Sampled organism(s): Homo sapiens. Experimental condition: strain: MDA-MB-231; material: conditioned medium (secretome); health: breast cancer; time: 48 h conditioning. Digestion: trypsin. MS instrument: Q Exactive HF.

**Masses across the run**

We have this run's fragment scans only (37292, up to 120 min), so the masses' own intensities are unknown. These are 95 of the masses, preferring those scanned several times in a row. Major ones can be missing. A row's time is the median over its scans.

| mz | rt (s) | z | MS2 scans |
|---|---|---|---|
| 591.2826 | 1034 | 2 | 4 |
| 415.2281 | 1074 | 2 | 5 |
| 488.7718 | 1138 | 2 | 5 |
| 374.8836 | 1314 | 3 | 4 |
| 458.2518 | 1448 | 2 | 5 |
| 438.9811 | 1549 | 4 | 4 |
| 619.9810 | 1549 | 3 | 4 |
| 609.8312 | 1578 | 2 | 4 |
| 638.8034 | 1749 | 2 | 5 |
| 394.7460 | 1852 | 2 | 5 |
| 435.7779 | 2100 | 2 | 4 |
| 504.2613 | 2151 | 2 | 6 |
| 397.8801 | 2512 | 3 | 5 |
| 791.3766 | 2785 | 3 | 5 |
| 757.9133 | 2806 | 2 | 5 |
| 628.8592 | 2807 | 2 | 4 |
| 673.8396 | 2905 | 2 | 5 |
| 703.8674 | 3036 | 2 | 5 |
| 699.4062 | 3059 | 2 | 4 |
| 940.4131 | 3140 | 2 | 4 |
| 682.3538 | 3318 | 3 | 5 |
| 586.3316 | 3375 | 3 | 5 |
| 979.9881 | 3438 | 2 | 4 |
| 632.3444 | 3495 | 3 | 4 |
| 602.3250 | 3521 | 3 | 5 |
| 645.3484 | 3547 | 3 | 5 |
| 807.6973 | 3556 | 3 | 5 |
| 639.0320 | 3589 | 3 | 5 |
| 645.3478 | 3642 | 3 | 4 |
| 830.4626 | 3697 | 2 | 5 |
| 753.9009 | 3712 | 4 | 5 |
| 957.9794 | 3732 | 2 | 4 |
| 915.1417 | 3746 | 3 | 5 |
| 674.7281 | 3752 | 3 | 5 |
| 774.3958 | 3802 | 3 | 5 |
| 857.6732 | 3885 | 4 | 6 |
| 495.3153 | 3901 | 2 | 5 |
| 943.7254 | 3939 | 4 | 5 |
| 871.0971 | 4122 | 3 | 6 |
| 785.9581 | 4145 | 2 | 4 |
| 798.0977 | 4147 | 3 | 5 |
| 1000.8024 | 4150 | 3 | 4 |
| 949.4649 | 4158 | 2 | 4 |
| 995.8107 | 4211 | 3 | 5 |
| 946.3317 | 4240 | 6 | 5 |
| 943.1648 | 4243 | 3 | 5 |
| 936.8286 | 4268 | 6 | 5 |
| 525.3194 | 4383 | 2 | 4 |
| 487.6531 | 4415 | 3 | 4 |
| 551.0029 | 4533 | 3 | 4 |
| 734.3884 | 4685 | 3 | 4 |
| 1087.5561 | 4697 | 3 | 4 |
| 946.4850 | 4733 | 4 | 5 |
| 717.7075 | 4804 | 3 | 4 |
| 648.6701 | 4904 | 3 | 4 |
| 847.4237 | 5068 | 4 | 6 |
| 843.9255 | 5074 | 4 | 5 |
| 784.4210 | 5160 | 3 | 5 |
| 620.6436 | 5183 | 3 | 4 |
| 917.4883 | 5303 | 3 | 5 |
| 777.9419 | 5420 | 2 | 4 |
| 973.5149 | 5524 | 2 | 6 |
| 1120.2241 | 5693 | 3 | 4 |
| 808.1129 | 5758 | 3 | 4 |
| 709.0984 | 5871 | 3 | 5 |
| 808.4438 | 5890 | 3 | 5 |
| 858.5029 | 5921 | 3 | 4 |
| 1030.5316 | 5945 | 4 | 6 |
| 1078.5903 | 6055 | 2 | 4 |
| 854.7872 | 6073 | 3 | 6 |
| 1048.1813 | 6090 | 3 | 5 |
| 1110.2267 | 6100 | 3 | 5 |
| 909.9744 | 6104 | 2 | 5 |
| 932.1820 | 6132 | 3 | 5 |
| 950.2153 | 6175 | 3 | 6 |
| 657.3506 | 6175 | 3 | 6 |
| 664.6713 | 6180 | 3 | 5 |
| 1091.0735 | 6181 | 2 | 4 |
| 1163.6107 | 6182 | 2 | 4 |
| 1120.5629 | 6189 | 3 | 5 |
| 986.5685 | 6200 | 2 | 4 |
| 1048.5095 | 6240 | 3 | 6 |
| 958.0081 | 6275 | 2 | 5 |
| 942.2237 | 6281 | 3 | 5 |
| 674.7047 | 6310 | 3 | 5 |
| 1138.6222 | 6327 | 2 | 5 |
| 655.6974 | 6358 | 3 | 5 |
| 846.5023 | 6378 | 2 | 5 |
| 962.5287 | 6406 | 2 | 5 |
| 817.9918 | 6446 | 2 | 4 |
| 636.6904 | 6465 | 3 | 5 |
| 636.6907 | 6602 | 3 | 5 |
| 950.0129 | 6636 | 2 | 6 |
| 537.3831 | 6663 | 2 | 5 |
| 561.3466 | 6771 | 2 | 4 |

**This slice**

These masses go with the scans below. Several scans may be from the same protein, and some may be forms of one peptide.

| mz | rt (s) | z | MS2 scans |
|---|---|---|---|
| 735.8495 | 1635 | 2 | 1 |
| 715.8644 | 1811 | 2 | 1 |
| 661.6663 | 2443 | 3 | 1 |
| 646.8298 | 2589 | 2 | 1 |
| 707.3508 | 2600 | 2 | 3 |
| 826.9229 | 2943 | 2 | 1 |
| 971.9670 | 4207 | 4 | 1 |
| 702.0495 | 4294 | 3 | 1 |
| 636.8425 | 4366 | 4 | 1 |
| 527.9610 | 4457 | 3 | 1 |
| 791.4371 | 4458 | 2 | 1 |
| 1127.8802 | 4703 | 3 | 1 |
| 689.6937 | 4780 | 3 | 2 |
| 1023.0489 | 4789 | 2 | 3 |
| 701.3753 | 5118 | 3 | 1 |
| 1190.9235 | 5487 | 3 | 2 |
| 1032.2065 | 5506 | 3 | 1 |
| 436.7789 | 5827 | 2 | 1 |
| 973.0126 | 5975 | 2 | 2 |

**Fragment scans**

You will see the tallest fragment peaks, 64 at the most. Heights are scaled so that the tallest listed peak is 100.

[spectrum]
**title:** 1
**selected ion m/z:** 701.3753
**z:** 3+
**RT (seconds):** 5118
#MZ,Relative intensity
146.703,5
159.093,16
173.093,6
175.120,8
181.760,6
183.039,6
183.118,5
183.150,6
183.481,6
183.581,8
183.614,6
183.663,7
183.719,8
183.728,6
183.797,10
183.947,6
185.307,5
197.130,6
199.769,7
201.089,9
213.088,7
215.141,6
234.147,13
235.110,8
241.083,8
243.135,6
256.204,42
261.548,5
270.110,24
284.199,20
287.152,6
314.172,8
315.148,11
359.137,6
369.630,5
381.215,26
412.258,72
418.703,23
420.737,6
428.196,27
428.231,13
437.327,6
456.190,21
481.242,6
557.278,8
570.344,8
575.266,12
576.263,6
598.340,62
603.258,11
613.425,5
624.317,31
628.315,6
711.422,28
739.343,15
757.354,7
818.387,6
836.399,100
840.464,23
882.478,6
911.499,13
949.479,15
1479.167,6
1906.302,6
Suggested sequence: (cam)-IIQWLEAEIIPDGWFSK
Posterior probability: 75%
Runners-up: something else (25%)
From: Follistatin-related protein 1 (FSTL1, Q12841), if the peptide is right
Assignments:
- immonium W, 159.093
- EA-28 internal, 173.093
- EA internal, 201.089
- PD internal, 213.088
- LE-28 internal, 215.141
- y2, 234.147
- FS internal, 235.110
- LE internal, 243.135
- a2, 256.204
- PDG internal, 270.110
- b2, 284.199
- QW-28 internal, 287.152
- LEA internal, 314.172
- QW internal, 315.148
- DGW internal, 359.137
- y3, 381.215
- b3, 412.258
- y7^2, 418.703
- IQW internal, 428.231
- PDGW internal, 456.190
- QWLE internal, 557.278
- a4, 570.344
- b4, 598.340
- PDGWF internal, 603.258
- y5, 624.317
- b5, 711.422
- y6, 739.343
- y7-18, 818.387
- y7, 836.399
- b6, 840.464
- b7, 911.499
- y8, 949.479

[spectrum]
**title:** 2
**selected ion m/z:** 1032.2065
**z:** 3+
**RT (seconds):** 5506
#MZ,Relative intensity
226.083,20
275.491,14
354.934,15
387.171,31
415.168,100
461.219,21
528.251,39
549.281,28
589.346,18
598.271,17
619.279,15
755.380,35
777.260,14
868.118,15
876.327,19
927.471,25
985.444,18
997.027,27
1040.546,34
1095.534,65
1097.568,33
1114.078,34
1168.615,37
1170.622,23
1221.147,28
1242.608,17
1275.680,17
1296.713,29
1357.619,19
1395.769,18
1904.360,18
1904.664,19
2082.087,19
Suggested sequence: C(pyrocam)SALLQVIFSPLEEEVKAGIYSKPGGYR
Posterior probability: 35%
Runners-up: something else (65%)
From: Guanylate-binding protein 1 (GBP1, P32455), if the peptide is right
Assignments:
- a4, 387.171
- b4, 415.168
- b5, 528.251
- y5, 549.281
- PLEEE internal, 598.271
- b7, 755.380
- y8, 927.471
- y18^2, 997.027
- y20^2, 1114.078
- y11, 1168.615
- y21^2, 1170.622
- y23-17^2, 1275.680
- y12, 1296.713
- y13, 1395.769

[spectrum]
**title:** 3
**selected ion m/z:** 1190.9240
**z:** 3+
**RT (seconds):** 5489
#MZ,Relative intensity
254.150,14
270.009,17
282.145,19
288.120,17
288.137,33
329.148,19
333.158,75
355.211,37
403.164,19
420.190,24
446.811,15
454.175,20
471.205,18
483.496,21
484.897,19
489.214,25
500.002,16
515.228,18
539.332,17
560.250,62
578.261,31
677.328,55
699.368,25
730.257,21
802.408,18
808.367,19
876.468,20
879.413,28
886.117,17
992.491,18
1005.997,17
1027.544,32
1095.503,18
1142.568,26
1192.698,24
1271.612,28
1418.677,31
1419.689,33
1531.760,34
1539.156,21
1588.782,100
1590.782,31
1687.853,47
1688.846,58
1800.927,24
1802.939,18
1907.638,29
Suggested sequence: (cam)-FQSSAVMALQEASEAYLVGLFEDTNLC(cam)AIHAK
Posterior probability: 75%
Runners-up: something else (25%)
From: Histone H3.2 (H3C15, Q71DI3), if the peptide is right
Assignments:
- EAS internal, 288.120
- QEA internal, 329.148
- b2, 333.158
- y3, 355.211
- b3-17, 403.164
- b3, 420.190
- b4-18, 489.214
- y5, 539.332
- b5-18, 560.250
- b5, 578.261
- b6, 677.328
- y6, 699.368
- b7, 808.367
- b8, 879.413
- b9, 992.491
- y9, 1027.544
- y10, 1142.568
- y11, 1271.612
- y12, 1418.677
- y12+i, 1419.689
- y13, 1531.760
- y14, 1588.782
- y15, 1687.853
- y15+i, 1688.846
- y16, 1800.927

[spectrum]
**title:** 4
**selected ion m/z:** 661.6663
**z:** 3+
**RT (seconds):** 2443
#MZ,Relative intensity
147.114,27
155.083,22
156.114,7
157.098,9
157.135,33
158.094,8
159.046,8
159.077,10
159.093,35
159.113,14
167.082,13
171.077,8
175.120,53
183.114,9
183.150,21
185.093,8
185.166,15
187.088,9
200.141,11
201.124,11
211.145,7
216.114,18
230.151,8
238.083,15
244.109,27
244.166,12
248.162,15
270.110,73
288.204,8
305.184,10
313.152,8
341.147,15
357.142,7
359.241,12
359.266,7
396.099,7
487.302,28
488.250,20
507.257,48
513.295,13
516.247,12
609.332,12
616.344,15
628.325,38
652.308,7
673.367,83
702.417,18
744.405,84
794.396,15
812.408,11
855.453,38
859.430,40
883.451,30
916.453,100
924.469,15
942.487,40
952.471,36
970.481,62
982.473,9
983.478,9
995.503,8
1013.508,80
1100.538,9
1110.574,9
Suggested sequence: GWLRDPSASPGDAGEQAIR
Posterior probability: 99%
Runners-up: none
From: Vinculin (VCL, P18206)
Assignments:
- PG internal, 155.083
- PS-28 internal, 157.098
- y1-17, 158.094
- SA internal, 159.077
- immonium W, 159.093
- PS-18 internal, 167.082
- y1, 175.120
- PS internal, 185.093
- a2, 216.114
- b2, 244.109
- PGD internal, 270.110
- y2, 288.204
- ASPG internal, 313.152
- PGDA internal, 341.147
- SPGD internal, 357.142
- y3, 359.241
- y4, 487.302
- y10^2, 507.257
- b4, 513.295
- y5, 616.344
- b5, 628.325
- y6, 673.367
- y7, 744.405
- b7-18, 794.396
- b7, 812.408
- a8, 855.453
- y8, 859.430
- b8, 883.451
- y9, 916.453
- a9, 942.487
- b9-18, 952.471
- b9, 970.481
- y10-18, 995.503
- y10, 1013.508
- y11, 1100.538

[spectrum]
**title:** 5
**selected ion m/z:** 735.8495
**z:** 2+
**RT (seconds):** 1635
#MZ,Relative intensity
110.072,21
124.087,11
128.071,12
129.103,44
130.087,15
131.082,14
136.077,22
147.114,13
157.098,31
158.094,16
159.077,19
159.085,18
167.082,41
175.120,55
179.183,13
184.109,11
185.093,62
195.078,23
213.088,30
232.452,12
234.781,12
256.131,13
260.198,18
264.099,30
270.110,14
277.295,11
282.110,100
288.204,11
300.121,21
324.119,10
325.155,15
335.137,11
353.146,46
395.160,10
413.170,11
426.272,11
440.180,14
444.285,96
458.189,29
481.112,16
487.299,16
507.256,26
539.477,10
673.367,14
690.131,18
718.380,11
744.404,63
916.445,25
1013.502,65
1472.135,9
Against scan 4, the neutral mass is about 512.29 Da lighter. The peaks in common include that scan's y1, y2, y4, y6, y7, y9, y10 and y10^2. Shifted by that mass: that scan's b7 to 300.121 (b3 here), b9 to 458.189 (b5 here).
Suggested sequence: DPSASPGDAGEQAIR
Posterior probability: 99%
Runners-up: none
From: Vinculin (VCL, P18206)
Assignments:
- SA-28 internal, 131.082
- y1-17, 158.094
- SA internal, 159.077
- y1, 175.120
- a2, 185.093
- b2-18, 195.078
- b2, 213.088
- PSA internal, 256.131
- PGD internal, 270.110
- b3-18, 282.110
- y2, 288.204
- b3, 300.121
- b4-18, 353.146
- b5-18, 440.180
- b5, 458.189
- y4, 487.299
- y10^2, 507.256
- y6, 673.367
- y7, 744.404
- y9, 916.445
- y10, 1013.502

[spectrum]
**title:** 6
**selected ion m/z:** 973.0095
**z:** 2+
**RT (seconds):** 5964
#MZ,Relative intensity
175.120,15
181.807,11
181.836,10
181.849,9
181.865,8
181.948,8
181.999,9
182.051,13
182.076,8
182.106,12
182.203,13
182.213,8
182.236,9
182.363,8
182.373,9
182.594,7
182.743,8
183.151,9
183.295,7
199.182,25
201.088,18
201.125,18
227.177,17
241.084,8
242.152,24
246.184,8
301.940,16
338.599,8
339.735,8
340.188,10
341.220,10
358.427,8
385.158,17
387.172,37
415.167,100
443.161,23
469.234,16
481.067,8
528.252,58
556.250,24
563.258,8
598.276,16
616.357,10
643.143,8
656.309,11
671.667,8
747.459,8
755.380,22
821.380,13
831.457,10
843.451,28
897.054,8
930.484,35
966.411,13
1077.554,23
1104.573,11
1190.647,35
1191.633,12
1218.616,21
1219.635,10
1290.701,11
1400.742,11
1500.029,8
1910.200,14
Suggested sequence: C(pyrocam)SALLQVIFSPLEEEVK
Posterior probability: 70%
Runners-up: something else (30%)
From: Guanylate-binding protein 1 (GBP1, P32455) (or a close relative), if the peptide is right
Assignments:
- y2, 246.184
- PLE internal, 340.188
- LQV internal, 341.220
- a4, 387.172
- b4, 415.167
- PLEE internal, 469.234
- b5, 528.252
- PLEEE internal, 598.276
- b6, 656.309
- b7, 755.380
- y7, 843.451
- y8, 930.484
- y9, 1077.554
- y10, 1190.647
- y12-17, 1400.742

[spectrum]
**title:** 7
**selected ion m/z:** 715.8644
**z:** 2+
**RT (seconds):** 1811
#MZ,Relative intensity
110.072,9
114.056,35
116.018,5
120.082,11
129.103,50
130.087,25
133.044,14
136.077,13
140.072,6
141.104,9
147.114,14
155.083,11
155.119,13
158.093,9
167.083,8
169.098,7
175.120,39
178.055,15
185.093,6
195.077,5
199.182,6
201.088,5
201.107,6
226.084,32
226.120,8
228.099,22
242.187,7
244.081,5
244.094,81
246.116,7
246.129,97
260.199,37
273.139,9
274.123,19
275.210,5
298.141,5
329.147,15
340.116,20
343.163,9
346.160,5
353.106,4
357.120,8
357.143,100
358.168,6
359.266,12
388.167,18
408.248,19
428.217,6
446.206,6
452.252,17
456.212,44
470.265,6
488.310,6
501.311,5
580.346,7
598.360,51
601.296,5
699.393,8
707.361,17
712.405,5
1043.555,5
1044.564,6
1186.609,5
Suggested sequence: C(cam)LNPSFNPPEKK
Posterior probability: 99%
Runners-up: none
From: Follistatin-related protein 1 (FSTL1, Q12841)
Assignments:
- immonium F, 120.082
- y1-18, 129.103
- y1-17, 130.087
- a1, 133.044
- y1, 147.114
- a2, 246.129
- b2, 274.123
- y2, 275.210
- b3, 388.167
- NPSF internal, 446.206
- PPEK internal, 452.252
- y4, 501.311
- y5-18, 580.346
- y5, 598.360
- y6, 712.405
- y9, 1043.555

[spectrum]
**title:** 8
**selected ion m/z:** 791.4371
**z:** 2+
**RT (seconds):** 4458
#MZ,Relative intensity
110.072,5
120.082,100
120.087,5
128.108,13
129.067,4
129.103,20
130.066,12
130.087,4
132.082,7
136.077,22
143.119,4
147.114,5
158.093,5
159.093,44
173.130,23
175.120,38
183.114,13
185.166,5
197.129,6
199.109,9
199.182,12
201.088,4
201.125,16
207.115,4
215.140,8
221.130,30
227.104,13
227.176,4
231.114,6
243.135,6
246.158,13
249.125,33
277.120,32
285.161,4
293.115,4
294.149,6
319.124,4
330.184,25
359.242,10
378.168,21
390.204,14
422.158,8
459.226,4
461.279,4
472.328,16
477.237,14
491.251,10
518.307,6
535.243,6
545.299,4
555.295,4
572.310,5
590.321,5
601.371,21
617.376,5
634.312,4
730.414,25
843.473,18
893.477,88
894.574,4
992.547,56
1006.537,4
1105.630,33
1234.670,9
Suggested sequence: VTFELVYEELLAR
Posterior probability: 99%
Runners-up: none
From: Inter-alpha-trypsin inhibitor heavy chain H4 (ITIH4, Q3T052, Bos taurus), a common contaminant
Assignments:
- immonium F, 120.082
- immonium Y, 136.077
- y1-17, 158.093
- a2, 173.130
- y1, 175.120
- b2-18, 183.114
- LL-28 internal, 199.182
- b2, 201.125
- EL-28 internal, 215.140
- TF-28 internal, 221.130
- LL internal, 227.176
- TF-18 internal, 231.114
- EL internal, 243.135
- y2, 246.158
- TF internal, 249.125
- FE internal, 277.120
- YE internal, 293.115
- b3-18, 330.184
- y3, 359.242
- TFE internal, 378.168
- FEL internal, 390.204
- YEE internal, 422.158
- b4-18, 459.226
- y4, 472.328
- b4, 477.237
- TFEL internal, 491.251
- YEEL internal, 535.243
- b5-18, 572.310
- b5, 590.321
- y5, 601.371
- y6, 730.414
- y7, 893.477
- y8, 992.547
- y9, 1105.630
- y10, 1234.670

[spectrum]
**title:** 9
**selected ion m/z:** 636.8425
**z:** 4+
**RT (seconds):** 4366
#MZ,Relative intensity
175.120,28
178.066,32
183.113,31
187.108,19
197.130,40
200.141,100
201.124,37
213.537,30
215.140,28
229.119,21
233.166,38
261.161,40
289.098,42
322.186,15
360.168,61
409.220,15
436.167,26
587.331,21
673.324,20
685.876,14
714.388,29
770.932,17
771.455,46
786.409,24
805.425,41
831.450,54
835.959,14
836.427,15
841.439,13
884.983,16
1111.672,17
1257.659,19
Suggested sequence: NIC(cam)QFLVEIGLAKDDQLKVHGF
Posterior probability: 90%
Runners-up: none
From: Eukaryotic translation initiation factor 1 (EIF1, P41567)
Assignments:
- a2, 200.141
- y3, 360.168
- C(cam)QF internal, 436.167
- y5, 587.331
- y12^2, 685.876
- y13^2, 714.388
- y14^2, 770.932
- y16^2, 884.983
- y11, 1257.659

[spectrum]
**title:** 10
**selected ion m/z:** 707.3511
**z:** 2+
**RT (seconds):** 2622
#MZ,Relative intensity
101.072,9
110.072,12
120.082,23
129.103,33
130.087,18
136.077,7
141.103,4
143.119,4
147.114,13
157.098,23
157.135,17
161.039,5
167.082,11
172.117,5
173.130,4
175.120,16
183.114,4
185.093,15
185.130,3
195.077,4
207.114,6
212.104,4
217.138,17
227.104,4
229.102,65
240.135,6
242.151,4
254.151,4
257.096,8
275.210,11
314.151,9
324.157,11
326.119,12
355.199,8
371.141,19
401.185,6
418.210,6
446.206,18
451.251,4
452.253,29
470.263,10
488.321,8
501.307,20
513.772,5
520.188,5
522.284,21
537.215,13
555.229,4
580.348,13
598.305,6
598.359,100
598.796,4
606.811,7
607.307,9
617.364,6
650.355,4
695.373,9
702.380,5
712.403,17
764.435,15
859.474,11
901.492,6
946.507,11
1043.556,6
Compared with scan 7, the neutral mass is about 17.03 Da lighter. Shared peaks include scan 7's y1, y2, y4, y5, y6 and y9. Shifted by that mass: scan 7's b2 to 257.096, b3 to 371.141.
Suggested sequence: C(pyrocam)LNPSFNPPEKK
Posterior probability: 75%
Runners-up: something else (25%)
From: Follistatin-related protein 1 (FSTL1, Q12841), if the peptide is right
Assignments:
- immonium F, 120.082
- y1-18, 129.103
- y1-17, 130.087
- y1, 147.114
- PS-28 internal, 157.098
- PS-18 internal, 167.082
- PS internal, 185.093
- NP internal, 212.104
- PE internal, 227.104
- a2, 229.102
- b2, 257.096
- y2, 275.210
- PPE internal, 324.157
- PEK internal, 355.199
- b3, 371.141
- NPSF internal, 446.206
- PPEK internal, 452.253
- y4, 501.307
- y9-17^2, 513.772
- y9^2, 522.284
- b5-18, 537.215
- b5, 555.229
- y5-18, 580.348
- y5, 598.359
- y6-17, 695.373
- y6, 712.403
- y7, 859.474
- y8, 946.507
- y9, 1043.556

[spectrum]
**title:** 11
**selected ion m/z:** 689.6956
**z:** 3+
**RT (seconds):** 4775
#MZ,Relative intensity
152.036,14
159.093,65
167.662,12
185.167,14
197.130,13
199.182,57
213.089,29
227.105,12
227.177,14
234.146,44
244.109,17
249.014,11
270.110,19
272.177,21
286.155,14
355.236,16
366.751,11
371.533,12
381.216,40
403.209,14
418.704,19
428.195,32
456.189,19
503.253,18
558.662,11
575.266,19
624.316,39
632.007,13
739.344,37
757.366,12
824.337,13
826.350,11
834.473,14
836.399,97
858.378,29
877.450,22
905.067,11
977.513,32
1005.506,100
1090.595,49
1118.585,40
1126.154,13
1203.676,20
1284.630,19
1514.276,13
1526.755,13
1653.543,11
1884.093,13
Suggested sequence: IIQWLEAEIIPDGWFSK with a sodium ion in place of a proton (+21.982 Da); the site is not settled
Posterior probability: 90%
Runners-up: none
From: Follistatin-related protein 1 (FSTL1, Q12841)
Assignments:
- immonium W, 159.093
- a2, 199.182
- PD internal, 213.089
- b2, 227.177
- y2, 234.146
- GW internal, 244.109
- PDG internal, 270.110
- b3, 355.236
- y3, 381.216
- y7^2, 418.704
- PDGW internal, 456.189
- y5, 624.316
- y6, 739.344
- y7, 836.399
- a8, 977.513
- b8, 1005.506
- a9, 1090.595
- b9, 1118.585
- y11, 1284.630
- y13, 1526.755

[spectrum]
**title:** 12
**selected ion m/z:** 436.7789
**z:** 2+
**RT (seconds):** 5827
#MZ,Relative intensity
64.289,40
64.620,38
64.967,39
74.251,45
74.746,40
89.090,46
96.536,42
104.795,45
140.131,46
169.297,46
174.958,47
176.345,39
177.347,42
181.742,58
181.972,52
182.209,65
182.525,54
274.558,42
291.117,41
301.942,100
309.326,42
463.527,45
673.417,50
Suggested sequence: AKTARGLR
Posterior probability: 60%
Runners-up: something else (40%)
From: Extended synaptotagmin-2 (ESYT2, A0FGR8), if the peptide is right
Assignments:
- y6, 673.417

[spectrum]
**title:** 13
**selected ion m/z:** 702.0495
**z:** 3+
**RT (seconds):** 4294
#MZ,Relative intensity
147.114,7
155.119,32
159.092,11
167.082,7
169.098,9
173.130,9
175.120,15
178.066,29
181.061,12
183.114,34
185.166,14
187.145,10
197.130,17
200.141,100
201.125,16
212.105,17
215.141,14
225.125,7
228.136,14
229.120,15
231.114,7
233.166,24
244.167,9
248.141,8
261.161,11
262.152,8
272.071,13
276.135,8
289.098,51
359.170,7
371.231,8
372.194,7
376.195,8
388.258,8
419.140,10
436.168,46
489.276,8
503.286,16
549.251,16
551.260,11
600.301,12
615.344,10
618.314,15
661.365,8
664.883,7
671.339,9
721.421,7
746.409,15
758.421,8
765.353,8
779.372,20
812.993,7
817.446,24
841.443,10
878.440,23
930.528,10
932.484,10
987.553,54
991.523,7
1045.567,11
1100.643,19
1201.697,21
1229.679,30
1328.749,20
Compared with scan 9, this peptide measures about 440.21 Da lighter. Moved by the same mass, divided by the ion's charge: that scan's y5 to 147.114 (y1 here), y11 to 817.446 (y7 here), y16^2 to 664.883 (y12^2 here).
Suggested sequence: NIC(cam)QFLVEIGLAKDDQLK
Posterior probability: 99%
Runners-up: none
From: Eukaryotic translation initiation factor 1 (EIF1, P41567)
Assignments:
- y1, 147.114
- a2, 200.141
- b2, 228.136
- y3-17, 371.231
- y3, 388.258
- C(cam)QF internal, 436.168
- FLVE internal, 489.276
- y4, 503.286
- IC(cam)QF internal, 549.251
- y5-18, 600.301
- y11^2, 615.344
- y5, 618.314
- y12^2, 664.883
- y13^2, 721.421
- y6, 746.409
- y7, 817.446
- y8, 930.528
- y9, 987.553
- y10, 1100.643
- y11, 1229.679
- y12, 1328.749

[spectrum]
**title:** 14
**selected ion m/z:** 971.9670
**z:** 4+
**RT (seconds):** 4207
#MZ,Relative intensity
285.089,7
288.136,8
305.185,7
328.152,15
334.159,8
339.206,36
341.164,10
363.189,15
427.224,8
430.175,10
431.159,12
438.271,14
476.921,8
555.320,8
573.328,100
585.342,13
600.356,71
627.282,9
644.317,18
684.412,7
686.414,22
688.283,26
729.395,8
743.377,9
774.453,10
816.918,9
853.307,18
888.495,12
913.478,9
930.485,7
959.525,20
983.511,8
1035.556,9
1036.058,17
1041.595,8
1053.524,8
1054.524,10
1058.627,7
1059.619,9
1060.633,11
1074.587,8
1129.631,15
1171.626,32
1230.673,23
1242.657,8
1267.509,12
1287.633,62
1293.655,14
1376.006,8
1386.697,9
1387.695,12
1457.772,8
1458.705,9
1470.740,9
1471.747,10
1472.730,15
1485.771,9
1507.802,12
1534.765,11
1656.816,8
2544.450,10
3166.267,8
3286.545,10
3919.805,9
Suggested sequence: QGFDITYESNEWDTEPLQVFVVPHSHNDPGWLK
Posterior probability: 90%
Runners-up: none
From: Alpha-mannosidase 2 (MAN2A1, Q16706)
Assignments:
- TEP internal, 328.152
- PLQ internal, 339.206
- PGW internal, 341.164
- b4-18, 430.175
- b4-17, 431.159
- PLQV internal, 438.271
- PLQVF internal, 585.342
- y5, 600.356
- y11^2, 644.317
- PLQVFV internal, 684.412
- PHSHND internal, 688.283
- y13^2, 743.377
- y14^2, 816.918
- y16^2, 930.485
- y18^2, 1035.556
- y18^2+i, 1036.058
- y9, 1053.524
- y9+i, 1054.524
- b11-17, 1267.509
- y11, 1287.633
- y12, 1386.697
- y12+i, 1387.695
- y13, 1485.771

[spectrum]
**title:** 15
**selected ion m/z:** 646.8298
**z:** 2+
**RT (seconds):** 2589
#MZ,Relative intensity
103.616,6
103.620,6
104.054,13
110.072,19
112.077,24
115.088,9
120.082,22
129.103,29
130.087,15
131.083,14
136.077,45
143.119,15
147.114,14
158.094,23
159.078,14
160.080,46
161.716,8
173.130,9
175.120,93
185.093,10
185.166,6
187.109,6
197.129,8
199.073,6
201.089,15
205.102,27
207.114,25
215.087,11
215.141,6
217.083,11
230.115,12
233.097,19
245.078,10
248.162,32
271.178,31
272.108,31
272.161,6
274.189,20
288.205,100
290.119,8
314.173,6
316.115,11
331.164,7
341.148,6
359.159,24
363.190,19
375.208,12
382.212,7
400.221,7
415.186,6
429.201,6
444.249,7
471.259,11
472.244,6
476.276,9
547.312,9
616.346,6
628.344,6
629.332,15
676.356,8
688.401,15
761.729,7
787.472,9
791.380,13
Suggested sequence: MTGLVDEAIDTK
Posterior probability: 99%
Runners-up: none
From: Vinculin (VCL, P18206)
Assignments:
- immonium M, 104.054
- y1-18, 129.103
- y1-17, 130.087
- y1, 147.114
- a2, 205.102
- b2-18, 215.087
- b2, 233.097
- y2, 248.162
- b3-18, 272.108
- TGL internal, 272.161
- b3, 290.119
- EAI internal, 314.173
- DEA internal, 316.115
- y3, 363.190
- VDEA internal, 415.186
- DEAI internal, 429.201
- y4, 476.276
- y5, 547.312
- y6, 676.356
- y7, 791.380

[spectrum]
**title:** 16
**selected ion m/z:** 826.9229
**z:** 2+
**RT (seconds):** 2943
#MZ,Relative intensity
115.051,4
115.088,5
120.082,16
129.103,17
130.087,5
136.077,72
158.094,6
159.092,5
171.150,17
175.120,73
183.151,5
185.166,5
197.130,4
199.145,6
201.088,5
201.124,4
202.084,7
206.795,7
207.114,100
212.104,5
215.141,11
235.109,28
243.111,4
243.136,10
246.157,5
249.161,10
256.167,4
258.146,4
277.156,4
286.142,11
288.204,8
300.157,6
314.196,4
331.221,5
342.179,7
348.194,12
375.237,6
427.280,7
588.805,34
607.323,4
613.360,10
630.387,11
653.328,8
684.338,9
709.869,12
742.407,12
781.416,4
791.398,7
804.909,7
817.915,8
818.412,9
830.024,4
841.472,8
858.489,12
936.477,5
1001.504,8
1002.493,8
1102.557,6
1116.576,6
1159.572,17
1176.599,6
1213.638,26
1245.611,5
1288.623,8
Suggested sequence: AYLEGTC(cam)VEWLRR
Posterior probability: 99%
Runners-up: none
From: HLA class I histocompatibility antigen, C alpha chain (HLA-C, P10321)
Assignments:
- immonium Y, 136.077
- y1-17, 158.094
- immonium W, 159.092
- y1, 175.120
- a2, 207.114
- LE-28 internal, 215.141
- b2, 235.109
- LE internal, 243.136
- YL-28 internal, 249.161
- YL internal, 277.156
- LEG internal, 300.157
- y2-17, 314.196
- y2, 331.221
- b3, 348.194
- y3-17, 427.280
- y9^2, 588.805
- y4-17, 613.360
- y4, 630.387
- y10^2, 653.328
- y11^2, 709.869
- y5-17, 742.407
- y12^2, 791.398
- precursor-18^2, 817.915
- precursor-17^2, 818.412
- y6-17, 841.472
- y7-17, 1001.504
- y8-17, 1102.557
- y9-17, 1159.572
- y9, 1176.599
- y10-17, 1288.623

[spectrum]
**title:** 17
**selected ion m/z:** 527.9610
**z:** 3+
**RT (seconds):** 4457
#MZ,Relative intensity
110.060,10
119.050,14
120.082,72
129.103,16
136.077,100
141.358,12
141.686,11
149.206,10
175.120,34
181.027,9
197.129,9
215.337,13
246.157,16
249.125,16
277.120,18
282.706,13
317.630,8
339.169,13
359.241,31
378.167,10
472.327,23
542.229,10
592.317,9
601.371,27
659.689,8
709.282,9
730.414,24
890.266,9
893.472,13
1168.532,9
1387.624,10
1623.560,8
The same neutral mass as scan 8, at another charge and at about the same time. The peaks in common include scan 8's y1, y2, y3, y4, y5, y6 and y7.
Suggested sequence: VTFELVYEELLAR
Posterior probability: 99%
Runners-up: none
From: Inter-alpha-trypsin inhibitor heavy chain H4 (ITIH4, Q3T052, Bos taurus), a common contaminant
Assignments:
- immonium F, 120.082
- immonium Y, 136.077
- y1, 175.120
- y2, 246.157
- TF internal, 249.125
- FE internal, 277.120
- y3, 359.241
- TFE internal, 378.167
- y4, 472.327
- y5, 601.371
- y6, 730.414
- y7, 893.472

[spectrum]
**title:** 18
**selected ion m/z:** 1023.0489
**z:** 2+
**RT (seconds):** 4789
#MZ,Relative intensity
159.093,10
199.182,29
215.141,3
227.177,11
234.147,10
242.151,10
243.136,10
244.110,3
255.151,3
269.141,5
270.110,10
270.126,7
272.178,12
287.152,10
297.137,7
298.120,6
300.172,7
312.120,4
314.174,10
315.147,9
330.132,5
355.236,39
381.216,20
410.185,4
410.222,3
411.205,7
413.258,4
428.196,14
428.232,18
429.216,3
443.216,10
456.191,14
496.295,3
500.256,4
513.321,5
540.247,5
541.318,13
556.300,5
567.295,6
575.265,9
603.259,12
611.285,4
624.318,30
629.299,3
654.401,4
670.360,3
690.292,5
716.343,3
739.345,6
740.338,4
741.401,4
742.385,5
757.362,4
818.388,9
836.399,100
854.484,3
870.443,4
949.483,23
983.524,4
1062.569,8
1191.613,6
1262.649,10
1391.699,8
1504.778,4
Compared with scan 11, the neutral mass is about 21.98 Da lighter. Recurring here: scan 11's b2, b3, y2, y3, y5, y6 and y7. Moved by the same mass: that scan's b8 to 983.524, y11 to 1262.649, y13 to 1504.778.
Suggested sequence: IIQWLEAEIIPDGWFSK
Posterior probability: 99%
Runners-up: none
From: Follistatin-related protein 1 (FSTL1, Q12841)
Assignments:
- immonium W, 159.093
- a2, 199.182
- LE-28 internal, 215.141
- b2, 227.177
- y2, 234.147
- IQ internal, 242.151
- LE internal, 243.136
- GW internal, 244.110
- PDG internal, 270.110
- WL-28 internal, 272.178
- QW-28 internal, 287.152
- WL internal, 300.172
- EAE-18 internal, 312.120
- LEA internal, 314.174
- QW internal, 315.147
- EAE internal, 330.132
- b3, 355.236
- y3, 381.216
- WLE-18 internal, 411.205
- IQW internal, 428.232
- WLE internal, 429.216
- LEAE internal, 443.216
- PDGW internal, 456.191
- WLEA internal, 500.256
- a4, 513.321
- b4, 541.318
- y4, 567.295
- PDGWF internal, 603.259
- y5, 624.318
- b5, 654.401
- PDGWFS internal, 690.292
- y6, 739.345
- y7-18, 818.388
- y7, 836.399
- b7, 854.484
- y8, 949.483
- b8, 983.524
- y9, 1062.569
- y10, 1191.613
- y11, 1262.649
- y12, 1391.699
- y13, 1504.778

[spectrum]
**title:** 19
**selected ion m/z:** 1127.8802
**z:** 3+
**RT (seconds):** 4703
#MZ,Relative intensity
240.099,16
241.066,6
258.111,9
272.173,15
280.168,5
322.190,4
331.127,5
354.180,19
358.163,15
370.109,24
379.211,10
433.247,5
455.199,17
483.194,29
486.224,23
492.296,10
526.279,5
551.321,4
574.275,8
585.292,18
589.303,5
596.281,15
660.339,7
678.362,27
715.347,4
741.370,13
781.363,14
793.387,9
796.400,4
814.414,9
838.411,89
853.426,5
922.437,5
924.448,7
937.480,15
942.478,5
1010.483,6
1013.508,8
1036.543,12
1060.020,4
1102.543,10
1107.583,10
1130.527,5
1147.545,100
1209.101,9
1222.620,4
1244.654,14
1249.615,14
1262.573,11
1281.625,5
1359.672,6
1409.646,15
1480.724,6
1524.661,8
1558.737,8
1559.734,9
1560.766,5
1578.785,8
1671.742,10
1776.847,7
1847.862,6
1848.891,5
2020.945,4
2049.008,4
Suggested sequence: DIEQVPQQPTYVQALFDFDPQEDGELGFR
Posterior probability: 99%
Runners-up: none
From: Growth factor receptor-bound protein 2 (GRB2, P62993)
Assignments:
- y2, 322.190
- PQQ internal, 354.180
- b3, 358.163
- y3, 379.211
- b4, 486.224
- y4, 492.296
- y10^2, 574.275
- b5, 585.292
- PTYVQ internal, 589.303
- PTYVQA internal, 660.339
- y6, 678.362
- PQQPTY internal, 715.347
- y7, 793.387
- y8, 922.437
- y10-17, 1130.527
- y10, 1147.545
- y11, 1262.573
- b11-18, 1281.625
- y12, 1409.646
- y13, 1524.661
- y14, 1671.742

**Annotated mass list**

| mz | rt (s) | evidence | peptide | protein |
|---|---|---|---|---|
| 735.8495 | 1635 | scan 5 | DPSASPGDAGEQAIR | VCL |
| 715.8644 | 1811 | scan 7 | C(cam)LNPSFNPPEKK | FSTL1 |
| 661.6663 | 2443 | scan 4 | GWLRDPSASPGDAGEQAIR | VCL |
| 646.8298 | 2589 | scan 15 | MTGLVDEAIDTK | VCL |
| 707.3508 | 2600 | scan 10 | C(pyrocam)LNPSFNPPEKK (uncertain) | FSTL1, if the peptide is right |
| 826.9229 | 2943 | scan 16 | AYLEGTC(cam)VEWLRR | HLA-C |
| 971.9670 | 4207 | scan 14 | QGFDITYESNEWDTEPLQVFVVPHSHNDPGWLK | MAN2A1 |
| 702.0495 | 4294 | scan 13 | NIC(cam)QFLVEIGLAKDDQLK | EIF1 |
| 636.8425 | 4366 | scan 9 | NIC(cam)QFLVEIGLAKDDQLKVHGF | EIF1 |
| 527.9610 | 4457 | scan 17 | VTFELVYEELLAR | ITIH4 of Bos taurus, a contaminant |
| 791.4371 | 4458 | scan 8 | VTFELVYEELLAR | ITIH4 of Bos taurus, a contaminant |
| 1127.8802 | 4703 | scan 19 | DIEQVPQQPTYVQALFDFDPQEDGELGFR | GRB2 |
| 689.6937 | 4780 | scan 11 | IIQWLEAEIIPDGWFSK, carrying a sodium ion in place of a proton (+21.982 Da) at an undetermined site | FSTL1 |
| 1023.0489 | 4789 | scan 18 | IIQWLEAEIIPDGWFSK | FSTL1 |
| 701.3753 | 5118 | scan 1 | (cam)-IIQWLEAEIIPDGWFSK (uncertain) | FSTL1, if the peptide is right |
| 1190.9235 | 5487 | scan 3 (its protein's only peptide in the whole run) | (cam)-FQSSAVMALQEASEAYLVGLFEDTNLC(cam)AIHAK (uncertain) | H3C15, if the peptide is right (rests on one peptide) |
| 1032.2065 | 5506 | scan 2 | C(pyrocam)SALLQVIFSPLEEEVKAGIYSKPGGYR (only a guess) | GBP1, if the peptide is right |
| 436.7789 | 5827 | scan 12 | AKTARGLR (uncertain) | ESYT2, if the peptide is right |
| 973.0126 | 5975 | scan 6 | C(pyrocam)SALLQVIFSPLEEEVK (uncertain) | GBP1 (or a close relative), if the peptide is right |

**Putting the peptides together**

- Scans 4, 5 and 15: 3 peptides of Vinculin (VCL, P18206). These scans cover residues 282-300 and 709-720 of its 1134 residues.
- Scans 7, 11 and 18: 2 peptides of Follistatin-related protein 1 (FSTL1, Q12841). These scans cover residues 125-141 and 221-232 of its 308 residues. Scans 1 and 10 may belong here too.
- Scans 9 and 13: 2 peptides of Eukaryotic translation initiation factor 1 (EIF1, P41567). These scans cover residues 92-113 of its 113 residues.